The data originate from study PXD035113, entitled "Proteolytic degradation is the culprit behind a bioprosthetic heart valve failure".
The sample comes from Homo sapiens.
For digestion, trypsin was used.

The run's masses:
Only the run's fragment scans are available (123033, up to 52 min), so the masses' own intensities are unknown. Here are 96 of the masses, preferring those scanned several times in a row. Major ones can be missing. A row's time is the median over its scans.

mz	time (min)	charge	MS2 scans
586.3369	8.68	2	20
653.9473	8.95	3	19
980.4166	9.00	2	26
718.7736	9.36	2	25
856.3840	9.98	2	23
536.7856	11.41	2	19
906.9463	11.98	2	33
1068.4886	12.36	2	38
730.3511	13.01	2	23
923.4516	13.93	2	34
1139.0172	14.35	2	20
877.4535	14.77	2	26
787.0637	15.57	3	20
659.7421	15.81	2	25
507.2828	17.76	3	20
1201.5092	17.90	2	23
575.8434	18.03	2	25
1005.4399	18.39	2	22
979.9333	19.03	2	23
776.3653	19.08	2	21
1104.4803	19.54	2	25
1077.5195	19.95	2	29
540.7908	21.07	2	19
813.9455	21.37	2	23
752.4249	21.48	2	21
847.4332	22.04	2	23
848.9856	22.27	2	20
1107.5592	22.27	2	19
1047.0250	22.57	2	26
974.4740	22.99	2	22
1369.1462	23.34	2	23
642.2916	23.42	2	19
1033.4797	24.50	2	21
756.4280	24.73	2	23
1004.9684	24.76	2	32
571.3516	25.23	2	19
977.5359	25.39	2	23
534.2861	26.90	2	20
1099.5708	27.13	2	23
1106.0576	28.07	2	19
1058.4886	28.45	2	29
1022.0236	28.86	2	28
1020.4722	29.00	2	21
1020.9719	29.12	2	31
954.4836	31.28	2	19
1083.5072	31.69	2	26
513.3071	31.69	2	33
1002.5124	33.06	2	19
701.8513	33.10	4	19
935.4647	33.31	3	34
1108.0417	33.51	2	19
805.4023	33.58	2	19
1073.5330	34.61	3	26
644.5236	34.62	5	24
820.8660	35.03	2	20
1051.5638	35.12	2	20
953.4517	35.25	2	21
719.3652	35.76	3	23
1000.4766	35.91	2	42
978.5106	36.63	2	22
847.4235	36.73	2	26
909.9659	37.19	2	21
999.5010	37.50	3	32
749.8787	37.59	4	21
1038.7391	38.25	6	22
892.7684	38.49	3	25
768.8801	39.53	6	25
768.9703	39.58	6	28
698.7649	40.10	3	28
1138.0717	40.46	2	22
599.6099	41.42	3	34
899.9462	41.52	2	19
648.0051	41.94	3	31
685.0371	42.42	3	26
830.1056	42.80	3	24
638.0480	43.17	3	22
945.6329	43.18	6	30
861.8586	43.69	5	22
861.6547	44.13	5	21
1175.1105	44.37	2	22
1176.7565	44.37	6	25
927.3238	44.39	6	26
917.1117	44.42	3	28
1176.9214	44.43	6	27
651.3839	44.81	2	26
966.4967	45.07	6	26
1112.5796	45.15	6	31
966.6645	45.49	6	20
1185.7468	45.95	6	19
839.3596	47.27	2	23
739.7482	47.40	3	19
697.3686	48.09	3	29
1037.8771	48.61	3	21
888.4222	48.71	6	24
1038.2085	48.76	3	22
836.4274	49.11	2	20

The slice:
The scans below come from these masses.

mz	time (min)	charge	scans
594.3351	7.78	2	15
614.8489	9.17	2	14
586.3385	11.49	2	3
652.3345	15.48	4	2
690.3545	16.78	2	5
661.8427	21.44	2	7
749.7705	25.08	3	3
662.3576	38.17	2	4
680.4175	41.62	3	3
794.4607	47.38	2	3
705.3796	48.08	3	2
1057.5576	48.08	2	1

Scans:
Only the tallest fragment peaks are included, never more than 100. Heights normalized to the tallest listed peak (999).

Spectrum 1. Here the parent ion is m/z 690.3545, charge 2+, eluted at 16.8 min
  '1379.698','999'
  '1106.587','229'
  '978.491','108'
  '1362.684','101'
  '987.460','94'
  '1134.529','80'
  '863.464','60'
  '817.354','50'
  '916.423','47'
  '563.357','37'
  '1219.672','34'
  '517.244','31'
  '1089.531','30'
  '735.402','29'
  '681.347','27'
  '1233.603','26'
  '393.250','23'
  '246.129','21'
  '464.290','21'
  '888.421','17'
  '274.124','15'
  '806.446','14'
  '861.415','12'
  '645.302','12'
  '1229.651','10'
Interpretation: C(cam)LKDGAGDVAFVK (confidence 0.99)
Peak annotations:
246.129 → a2
274.124 → b2
393.250 → y3
464.290 → y4
517.244 → b4
563.357 → y5
645.302 → b6
681.347 → p-H2O²⁺
735.402 → y7
806.446 → y8
817.354 → b8
863.464 → y9
888.421 → a9
916.423 → b9
978.491 → y10
987.460 → b10
1106.587 → y11
1134.529 → b11
1219.672 → y12
1233.603 → b12
1379.698 → p

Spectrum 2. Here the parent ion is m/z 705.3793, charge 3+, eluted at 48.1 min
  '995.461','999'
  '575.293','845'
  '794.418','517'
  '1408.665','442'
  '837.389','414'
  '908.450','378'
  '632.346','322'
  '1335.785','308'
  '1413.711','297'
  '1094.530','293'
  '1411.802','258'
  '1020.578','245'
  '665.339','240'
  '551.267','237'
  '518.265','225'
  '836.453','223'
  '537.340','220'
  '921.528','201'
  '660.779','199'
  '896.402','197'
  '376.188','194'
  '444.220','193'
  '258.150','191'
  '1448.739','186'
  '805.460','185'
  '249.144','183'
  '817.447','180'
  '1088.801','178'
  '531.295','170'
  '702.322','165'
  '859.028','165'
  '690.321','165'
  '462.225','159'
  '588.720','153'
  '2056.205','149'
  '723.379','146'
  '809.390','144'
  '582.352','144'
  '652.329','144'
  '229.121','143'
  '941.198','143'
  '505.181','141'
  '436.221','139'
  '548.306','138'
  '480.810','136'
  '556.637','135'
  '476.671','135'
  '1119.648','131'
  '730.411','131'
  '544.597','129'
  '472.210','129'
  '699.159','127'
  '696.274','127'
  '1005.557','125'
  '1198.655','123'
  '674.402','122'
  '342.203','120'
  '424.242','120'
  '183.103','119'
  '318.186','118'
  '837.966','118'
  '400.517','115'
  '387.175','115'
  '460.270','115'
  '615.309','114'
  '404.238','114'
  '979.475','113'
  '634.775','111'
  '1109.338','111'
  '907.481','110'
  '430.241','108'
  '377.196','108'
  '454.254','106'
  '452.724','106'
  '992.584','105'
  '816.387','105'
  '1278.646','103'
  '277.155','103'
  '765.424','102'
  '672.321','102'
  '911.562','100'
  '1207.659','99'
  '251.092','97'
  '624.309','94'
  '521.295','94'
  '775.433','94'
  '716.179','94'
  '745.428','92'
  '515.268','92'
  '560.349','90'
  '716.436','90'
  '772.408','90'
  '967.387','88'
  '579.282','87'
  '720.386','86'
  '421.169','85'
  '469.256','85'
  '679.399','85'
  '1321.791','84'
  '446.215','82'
Interpretation: YILDFIAALVSAFDIGEEK (confidence 0.90)
Peak annotations:
258.150 → y2-H2O
277.155 → b2
342.203 → int ILD
421.169 → int SAFD
446.215 → y8-NH3²⁺
462.225 → y4
575.293 → y5
652.329 → b5
672.321 → y6-H2O
690.321 → y6
723.379 → y14-NH3²⁺
765.424 → b6
836.453 → b7
837.389 → y7
907.481 → b8
908.450 → y8
995.461 → y9
1020.578 → b9
1094.530 → y10
1119.648 → b10
1278.646 → y12

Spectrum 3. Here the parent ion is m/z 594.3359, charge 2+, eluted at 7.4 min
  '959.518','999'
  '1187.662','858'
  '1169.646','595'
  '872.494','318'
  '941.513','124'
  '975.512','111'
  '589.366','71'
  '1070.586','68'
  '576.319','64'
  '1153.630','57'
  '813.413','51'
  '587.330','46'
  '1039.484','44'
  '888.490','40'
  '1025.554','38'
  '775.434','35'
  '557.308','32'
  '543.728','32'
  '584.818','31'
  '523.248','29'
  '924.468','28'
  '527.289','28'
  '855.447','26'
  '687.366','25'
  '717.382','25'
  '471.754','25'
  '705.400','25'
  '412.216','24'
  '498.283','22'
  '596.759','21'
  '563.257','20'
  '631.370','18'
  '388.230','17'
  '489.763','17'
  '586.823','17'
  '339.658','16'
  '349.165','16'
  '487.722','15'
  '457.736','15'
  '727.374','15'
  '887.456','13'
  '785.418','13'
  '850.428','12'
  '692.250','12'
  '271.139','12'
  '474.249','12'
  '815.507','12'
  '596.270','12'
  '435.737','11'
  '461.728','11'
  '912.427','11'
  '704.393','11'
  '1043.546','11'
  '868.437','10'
Interpretation: unassigned

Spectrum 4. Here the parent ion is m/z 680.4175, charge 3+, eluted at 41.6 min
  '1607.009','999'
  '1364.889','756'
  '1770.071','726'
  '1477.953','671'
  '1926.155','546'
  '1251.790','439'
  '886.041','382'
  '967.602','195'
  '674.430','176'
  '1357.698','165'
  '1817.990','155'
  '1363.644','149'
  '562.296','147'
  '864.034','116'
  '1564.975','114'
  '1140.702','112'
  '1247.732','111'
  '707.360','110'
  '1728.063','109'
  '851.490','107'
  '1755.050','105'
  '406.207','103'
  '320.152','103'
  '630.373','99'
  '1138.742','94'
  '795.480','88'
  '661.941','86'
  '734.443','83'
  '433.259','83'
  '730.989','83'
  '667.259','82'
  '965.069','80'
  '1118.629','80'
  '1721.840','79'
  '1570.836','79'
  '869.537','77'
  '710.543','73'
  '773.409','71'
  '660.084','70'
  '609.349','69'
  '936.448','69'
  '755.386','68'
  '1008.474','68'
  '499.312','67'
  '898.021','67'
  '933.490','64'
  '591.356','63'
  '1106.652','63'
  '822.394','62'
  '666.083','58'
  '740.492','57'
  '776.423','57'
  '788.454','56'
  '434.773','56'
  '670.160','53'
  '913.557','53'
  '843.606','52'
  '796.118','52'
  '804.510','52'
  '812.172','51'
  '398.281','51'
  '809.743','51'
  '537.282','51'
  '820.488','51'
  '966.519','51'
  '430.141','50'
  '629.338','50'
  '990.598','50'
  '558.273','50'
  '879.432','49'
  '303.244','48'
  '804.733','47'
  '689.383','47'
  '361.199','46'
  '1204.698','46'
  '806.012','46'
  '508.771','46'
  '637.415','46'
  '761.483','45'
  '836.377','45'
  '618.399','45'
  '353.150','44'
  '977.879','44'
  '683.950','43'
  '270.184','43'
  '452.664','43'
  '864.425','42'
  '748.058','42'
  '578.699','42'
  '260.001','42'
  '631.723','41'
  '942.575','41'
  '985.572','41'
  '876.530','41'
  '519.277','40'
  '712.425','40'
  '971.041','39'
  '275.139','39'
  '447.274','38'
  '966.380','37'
Interpretation: LGVYELLLK(carb)VRPQQLVK (confidence 0.90)
Peak annotations:
270.184 → b3
434.773 → y7²⁺
562.296 → b5
674.430 → y11-NH3²⁺
712.425 → y6
788.454 → b7
795.480 → y13-NH3²⁺
876.530 → y14-H2O²⁺
967.602 → y8
1251.790 → y10
1364.889 → y11
1477.953 → y12
1607.009 → y13
1770.071 → y14
1926.155 → y16

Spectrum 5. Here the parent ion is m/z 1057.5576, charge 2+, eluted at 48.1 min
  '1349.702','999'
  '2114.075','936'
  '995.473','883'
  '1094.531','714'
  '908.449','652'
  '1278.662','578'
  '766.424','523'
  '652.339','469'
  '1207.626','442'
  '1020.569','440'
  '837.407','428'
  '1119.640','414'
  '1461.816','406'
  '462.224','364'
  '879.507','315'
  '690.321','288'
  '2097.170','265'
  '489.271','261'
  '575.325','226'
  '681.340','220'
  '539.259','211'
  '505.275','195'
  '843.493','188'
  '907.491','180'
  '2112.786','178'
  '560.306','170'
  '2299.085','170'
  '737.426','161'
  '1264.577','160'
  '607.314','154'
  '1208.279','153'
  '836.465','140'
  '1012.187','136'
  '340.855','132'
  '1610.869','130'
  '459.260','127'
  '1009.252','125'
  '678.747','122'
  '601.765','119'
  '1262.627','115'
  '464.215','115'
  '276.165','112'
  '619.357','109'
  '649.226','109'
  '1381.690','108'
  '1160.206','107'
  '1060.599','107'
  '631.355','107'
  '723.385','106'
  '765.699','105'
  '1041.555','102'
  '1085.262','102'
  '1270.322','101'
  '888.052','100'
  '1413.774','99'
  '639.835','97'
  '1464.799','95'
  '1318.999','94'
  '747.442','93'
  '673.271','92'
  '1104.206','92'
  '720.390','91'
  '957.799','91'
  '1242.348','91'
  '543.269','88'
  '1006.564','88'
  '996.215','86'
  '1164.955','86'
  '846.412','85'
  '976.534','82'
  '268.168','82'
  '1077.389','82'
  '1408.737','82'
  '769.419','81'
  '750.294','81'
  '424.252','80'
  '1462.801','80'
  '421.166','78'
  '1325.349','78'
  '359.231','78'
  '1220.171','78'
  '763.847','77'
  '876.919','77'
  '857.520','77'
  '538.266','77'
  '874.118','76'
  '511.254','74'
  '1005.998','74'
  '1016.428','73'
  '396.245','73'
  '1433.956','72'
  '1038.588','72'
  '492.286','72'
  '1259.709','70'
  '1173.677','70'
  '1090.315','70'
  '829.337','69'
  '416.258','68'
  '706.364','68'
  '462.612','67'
The same neutral mass as scan 2, in a different charge state and at about the same time. The peaks in common include scan 2's b10, y4, y6, y7, y8, y9, y10 and y12.
Interpretation: YILDFIAALVSAFDIGEEK (confidence 0.99)
Peak annotations:
462.224 → y4
489.271 → int ILDF
505.275 → b4
539.259 → y10-NH3²⁺
639.835 → y12²⁺
652.339 → b5
690.321 → y6
723.385 → y14-NH3²⁺
836.465 → b7
837.407 → y7
879.507 → a8
907.491 → b8
908.449 → y8
995.473 → y9
1020.569 → b9
1094.531 → y10
1119.640 → b10
1207.626 → y11
1259.709 → b12-H2O
1278.662 → y12
1349.702 → y13
1462.801 → y14

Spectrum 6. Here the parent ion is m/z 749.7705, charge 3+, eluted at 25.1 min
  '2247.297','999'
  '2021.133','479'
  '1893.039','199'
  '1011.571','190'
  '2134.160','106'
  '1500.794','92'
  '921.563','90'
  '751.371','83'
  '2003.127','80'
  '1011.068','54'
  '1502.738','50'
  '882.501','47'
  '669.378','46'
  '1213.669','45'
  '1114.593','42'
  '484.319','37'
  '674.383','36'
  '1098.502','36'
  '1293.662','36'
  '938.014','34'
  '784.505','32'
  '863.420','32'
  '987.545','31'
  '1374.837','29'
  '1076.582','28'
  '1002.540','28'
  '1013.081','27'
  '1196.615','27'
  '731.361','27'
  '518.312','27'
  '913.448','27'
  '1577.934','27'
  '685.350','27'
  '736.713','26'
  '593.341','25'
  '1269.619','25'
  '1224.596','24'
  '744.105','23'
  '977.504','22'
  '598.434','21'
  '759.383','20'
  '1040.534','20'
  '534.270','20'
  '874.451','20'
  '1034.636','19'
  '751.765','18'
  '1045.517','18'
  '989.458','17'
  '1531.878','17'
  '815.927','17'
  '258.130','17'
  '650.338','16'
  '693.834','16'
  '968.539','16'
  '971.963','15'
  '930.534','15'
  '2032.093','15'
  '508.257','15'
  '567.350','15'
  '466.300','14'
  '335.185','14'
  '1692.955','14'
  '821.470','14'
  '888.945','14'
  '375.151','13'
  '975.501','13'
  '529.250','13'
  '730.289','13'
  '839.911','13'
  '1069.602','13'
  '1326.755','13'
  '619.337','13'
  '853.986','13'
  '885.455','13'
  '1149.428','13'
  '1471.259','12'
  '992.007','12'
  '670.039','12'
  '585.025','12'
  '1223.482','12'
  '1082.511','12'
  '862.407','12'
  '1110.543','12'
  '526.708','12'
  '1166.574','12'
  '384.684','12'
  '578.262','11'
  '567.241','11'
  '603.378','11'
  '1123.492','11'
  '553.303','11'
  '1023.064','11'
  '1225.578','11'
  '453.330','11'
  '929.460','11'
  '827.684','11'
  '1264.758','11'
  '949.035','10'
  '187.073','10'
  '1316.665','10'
Interpretation: LIKEGETITEVIHGEPIIKK (confidence 0.99)
Peak annotations:
466.300 → b4-H2O
484.319 → b4
567.350 → y10²⁺
598.434 → y5
674.383 → y18³⁺
744.105 → p-NH3³⁺
784.505 → y7
853.986 → y15²⁺
882.501 → y16²⁺
921.563 → y8
938.014 → y17-H2O²⁺
968.539 → b9-NH3
1011.068 → y18²⁺
1034.636 → y9
1114.593 → b10
1213.669 → b11
1326.755 → b12
1577.934 → y14
1893.039 → y17
2003.127 → y18-H2O
2021.133 → y18
2247.297 → p

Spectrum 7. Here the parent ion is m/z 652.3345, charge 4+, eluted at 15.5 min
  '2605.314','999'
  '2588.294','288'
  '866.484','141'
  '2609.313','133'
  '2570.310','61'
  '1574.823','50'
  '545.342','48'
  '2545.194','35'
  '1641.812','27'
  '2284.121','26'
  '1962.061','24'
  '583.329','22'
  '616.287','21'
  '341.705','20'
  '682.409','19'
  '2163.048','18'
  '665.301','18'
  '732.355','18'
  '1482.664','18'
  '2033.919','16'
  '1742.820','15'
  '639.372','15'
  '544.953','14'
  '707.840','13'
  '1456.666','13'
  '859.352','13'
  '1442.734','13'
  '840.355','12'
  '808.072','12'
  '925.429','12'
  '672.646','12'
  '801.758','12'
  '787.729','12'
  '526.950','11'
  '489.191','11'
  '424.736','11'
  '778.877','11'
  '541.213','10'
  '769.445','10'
Interpretation: KPVDEYK(cam)DC(cam)HLAQVPSHTVVAR (confidence 0.15) or KPVDEYKDC(cam)H(cam)LAQVPSHTVVAR (confidence 0.10) or KPVDEYKD(cam)C(cam)HLAQVPSHTVVAR (confidence 0.10)
Positional isomers that this scan does not fully resolve.
Peak annotations (top candidate):
341.705 → y6²⁺
424.736 → y8-H2O²⁺
545.342 → y5
639.372 → y12²⁺
665.301 → b10²⁺
682.409 → y6
732.355 → b6
769.445 → y7
787.729 → b20³⁺
866.484 → y8
1574.823 → y14
2163.048 → b18

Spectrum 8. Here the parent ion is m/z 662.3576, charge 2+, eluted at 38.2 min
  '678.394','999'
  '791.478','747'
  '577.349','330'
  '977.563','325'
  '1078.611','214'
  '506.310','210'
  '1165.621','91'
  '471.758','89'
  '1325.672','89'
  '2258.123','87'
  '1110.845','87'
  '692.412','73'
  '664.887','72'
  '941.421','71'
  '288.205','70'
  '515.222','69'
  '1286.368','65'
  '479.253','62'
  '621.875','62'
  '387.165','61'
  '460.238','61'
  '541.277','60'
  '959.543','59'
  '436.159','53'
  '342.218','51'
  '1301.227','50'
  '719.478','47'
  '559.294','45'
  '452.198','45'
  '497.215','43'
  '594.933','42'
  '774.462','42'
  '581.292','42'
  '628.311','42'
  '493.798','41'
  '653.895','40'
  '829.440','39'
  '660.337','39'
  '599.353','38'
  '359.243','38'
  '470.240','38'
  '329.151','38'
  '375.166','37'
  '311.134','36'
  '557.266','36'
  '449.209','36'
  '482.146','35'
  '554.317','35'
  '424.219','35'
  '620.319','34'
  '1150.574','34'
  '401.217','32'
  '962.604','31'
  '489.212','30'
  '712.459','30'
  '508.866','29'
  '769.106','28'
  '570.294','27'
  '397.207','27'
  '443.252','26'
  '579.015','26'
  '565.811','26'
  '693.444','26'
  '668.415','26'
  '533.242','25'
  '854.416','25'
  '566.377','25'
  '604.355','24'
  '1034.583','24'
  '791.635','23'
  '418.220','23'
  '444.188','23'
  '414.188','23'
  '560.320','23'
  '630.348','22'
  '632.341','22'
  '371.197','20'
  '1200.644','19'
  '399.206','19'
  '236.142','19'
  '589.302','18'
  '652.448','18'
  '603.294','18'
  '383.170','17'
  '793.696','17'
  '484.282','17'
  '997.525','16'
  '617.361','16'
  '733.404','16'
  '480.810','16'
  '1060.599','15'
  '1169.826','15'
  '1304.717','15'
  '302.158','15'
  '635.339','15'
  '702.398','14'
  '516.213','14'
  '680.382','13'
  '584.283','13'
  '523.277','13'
Interpretation: SASTWLTAFALR (confidence 0.99)
Peak annotations:
288.205 → y2
329.151 → b4-H2O
342.218 → y3-NH3
359.243 → y3
375.166 → int STW
506.310 → y4
515.222 → b5-H2O
533.242 → b5
560.320 → y5-NH3
577.349 → y5
628.311 → b6-H2O
678.394 → y6
774.462 → y7-NH3
791.478 → y7
959.543 → y8-H2O
977.563 → y8
1060.599 → y9-H2O
1078.611 → y9

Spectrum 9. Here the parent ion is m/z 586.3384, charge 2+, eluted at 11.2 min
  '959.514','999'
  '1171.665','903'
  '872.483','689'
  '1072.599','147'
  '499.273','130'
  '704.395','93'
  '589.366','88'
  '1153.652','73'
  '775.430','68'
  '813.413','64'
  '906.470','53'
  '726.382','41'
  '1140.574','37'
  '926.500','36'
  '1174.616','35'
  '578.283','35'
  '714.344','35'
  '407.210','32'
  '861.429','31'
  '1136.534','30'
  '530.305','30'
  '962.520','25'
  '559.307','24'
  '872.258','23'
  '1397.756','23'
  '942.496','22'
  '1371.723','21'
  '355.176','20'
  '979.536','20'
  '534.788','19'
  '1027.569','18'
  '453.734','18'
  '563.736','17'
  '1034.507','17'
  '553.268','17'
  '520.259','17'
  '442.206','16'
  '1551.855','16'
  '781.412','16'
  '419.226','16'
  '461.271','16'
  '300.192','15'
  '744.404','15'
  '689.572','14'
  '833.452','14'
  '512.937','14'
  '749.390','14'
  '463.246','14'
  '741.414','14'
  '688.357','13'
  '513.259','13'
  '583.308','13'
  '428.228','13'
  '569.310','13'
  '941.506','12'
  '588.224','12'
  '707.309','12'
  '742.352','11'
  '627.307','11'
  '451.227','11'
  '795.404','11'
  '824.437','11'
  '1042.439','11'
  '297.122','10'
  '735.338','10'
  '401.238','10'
Interpretation: VLSPADKTNVK (confidence 0.99)
Peak annotations:
300.192 → b3
428.228 → y8-NH3²⁺
461.271 → y4
583.308 → b6
589.366 → y5
627.307 → int PADKTN
704.395 → y6
775.430 → y7
872.483 → y8
926.500 → b9
941.506 → y9-H2O
942.496 → y9-NH3
959.514 → y9
1072.599 → y10
1171.665 → p

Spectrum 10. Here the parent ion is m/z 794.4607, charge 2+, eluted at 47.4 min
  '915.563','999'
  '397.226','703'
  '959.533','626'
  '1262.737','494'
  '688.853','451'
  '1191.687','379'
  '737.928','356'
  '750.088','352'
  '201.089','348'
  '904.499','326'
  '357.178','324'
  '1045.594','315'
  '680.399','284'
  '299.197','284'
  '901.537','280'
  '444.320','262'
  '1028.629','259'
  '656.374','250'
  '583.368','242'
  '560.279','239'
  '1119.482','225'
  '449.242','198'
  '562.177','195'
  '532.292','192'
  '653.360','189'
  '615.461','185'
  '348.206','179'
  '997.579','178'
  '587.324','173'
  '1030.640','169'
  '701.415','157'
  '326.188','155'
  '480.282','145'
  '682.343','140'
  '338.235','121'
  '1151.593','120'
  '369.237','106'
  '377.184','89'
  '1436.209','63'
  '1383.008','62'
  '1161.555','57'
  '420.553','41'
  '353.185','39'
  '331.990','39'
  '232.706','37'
Interpretation: (+26)-LWAYLTIQELLAK (confidence 0.85)
Peak annotations:
326.188 → b2
397.226 → b3
444.320 → y4
449.242 → int AYLT
532.292 → a4
560.279 → b4
701.415 → y6
915.563 → y8
1028.629 → y9
1191.687 → y10
1262.737 → y11

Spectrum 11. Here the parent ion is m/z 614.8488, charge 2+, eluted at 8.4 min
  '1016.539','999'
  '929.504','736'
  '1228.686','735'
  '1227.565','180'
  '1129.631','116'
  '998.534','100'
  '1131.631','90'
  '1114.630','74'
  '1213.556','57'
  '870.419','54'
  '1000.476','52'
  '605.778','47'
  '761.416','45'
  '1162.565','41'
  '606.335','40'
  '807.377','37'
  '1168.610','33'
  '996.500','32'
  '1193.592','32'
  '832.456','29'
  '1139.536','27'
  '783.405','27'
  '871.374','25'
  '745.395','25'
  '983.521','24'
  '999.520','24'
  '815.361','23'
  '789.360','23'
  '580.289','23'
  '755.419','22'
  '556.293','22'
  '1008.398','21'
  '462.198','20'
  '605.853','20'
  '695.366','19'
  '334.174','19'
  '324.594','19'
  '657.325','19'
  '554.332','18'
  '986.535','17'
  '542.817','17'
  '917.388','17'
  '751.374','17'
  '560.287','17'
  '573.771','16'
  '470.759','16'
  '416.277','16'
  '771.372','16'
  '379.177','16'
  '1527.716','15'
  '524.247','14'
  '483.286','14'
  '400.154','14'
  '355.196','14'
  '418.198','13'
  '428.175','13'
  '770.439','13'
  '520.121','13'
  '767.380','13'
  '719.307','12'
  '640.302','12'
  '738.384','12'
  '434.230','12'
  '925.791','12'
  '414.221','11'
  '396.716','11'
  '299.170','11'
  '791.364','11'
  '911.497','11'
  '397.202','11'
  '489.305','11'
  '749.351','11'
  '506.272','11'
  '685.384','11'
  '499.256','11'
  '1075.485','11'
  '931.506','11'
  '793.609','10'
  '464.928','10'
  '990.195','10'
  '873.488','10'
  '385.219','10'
Interpretation: VLSPADK(cam)TNVK (confidence 0.45) or VLSPAD(cam)KTNVK (confidence 0.25)
Positional isomers that this scan does not fully resolve.
Peak annotations (top candidate):
605.853 → p-H2O²⁺
606.335 → p-NH3²⁺
761.416 → y6
832.456 → y7
911.497 → y8-H2O
929.504 → y8
983.521 → b9
998.534 → y9-H2O
999.520 → y9-NH3
1016.539 → y9
1129.631 → y10
1228.686 → p

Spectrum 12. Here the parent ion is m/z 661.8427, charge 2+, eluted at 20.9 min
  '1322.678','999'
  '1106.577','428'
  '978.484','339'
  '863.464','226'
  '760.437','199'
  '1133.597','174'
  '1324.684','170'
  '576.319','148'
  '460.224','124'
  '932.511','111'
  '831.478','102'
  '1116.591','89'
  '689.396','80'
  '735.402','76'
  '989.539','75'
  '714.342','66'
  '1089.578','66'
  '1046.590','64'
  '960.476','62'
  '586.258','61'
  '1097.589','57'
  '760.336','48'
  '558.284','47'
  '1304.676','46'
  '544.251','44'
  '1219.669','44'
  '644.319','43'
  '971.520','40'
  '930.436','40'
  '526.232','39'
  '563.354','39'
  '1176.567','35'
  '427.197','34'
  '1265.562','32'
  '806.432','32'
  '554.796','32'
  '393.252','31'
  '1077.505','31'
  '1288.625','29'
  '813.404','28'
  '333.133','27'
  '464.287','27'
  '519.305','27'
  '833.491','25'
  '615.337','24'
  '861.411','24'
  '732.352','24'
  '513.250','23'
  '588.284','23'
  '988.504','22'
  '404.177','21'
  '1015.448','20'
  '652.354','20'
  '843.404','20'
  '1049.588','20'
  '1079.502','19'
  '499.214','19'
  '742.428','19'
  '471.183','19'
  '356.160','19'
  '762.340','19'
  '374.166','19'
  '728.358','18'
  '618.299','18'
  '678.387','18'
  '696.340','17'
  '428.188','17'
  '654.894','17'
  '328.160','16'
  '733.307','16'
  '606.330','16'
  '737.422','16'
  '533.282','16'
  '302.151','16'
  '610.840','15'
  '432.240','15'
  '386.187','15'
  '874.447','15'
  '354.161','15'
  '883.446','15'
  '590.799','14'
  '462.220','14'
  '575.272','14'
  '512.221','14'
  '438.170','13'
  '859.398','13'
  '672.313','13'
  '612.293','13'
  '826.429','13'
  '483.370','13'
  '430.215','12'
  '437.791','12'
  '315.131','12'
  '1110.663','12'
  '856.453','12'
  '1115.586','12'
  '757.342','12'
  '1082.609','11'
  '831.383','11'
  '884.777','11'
Against scan 1, the neutral mass is about 57.02 Da lighter. The peaks in common include scan 1's y4, y5, y7, y8, y9, y10, y11 and y12. Moved by the same mass: that scan's b4 to 460.224, b6 to 588.284, b8 to 760.336, b9 to 859.398, b10 to 930.436.
Interpretation: CLKDGAGDVAFVK (confidence 0.99)
Peak annotations:
393.252 → y3
432.240 → y9²⁺
460.224 → b4
464.287 → y4
563.354 → y5
588.284 → b6
678.387 → y6
735.402 → y7
760.336 → b8
806.432 → y8
859.398 → b9
863.464 → y9
930.436 → b10
960.476 → y10-H2O
978.484 → y10
1077.505 → b11
1089.578 → y11-NH3
1106.577 → y11
1176.567 → b12
1219.669 → y12
1322.678 → p

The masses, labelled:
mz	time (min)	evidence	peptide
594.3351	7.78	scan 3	not assigned
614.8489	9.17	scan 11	VLSPADK(cam)TNVK (only a guess)
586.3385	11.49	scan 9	VLSPADKTNVK
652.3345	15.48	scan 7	KPVDEYK(cam)DC(cam)HLAQVPSHTVVAR (only a guess)
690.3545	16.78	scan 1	C(cam)LKDGAGDVAFVK
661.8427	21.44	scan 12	CLKDGAGDVAFVK
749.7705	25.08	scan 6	LIKEGETITEVIHGEPIIKK
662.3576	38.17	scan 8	SASTWLTAFALR
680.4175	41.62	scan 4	LGVYELLLK(carb)VRPQQLVK
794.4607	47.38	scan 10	(+26)-LWAYLTIQELLAK
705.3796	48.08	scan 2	YILDFIAALVSAFDIGEEK
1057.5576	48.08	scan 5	YILDFIAALVSAFDIGEEK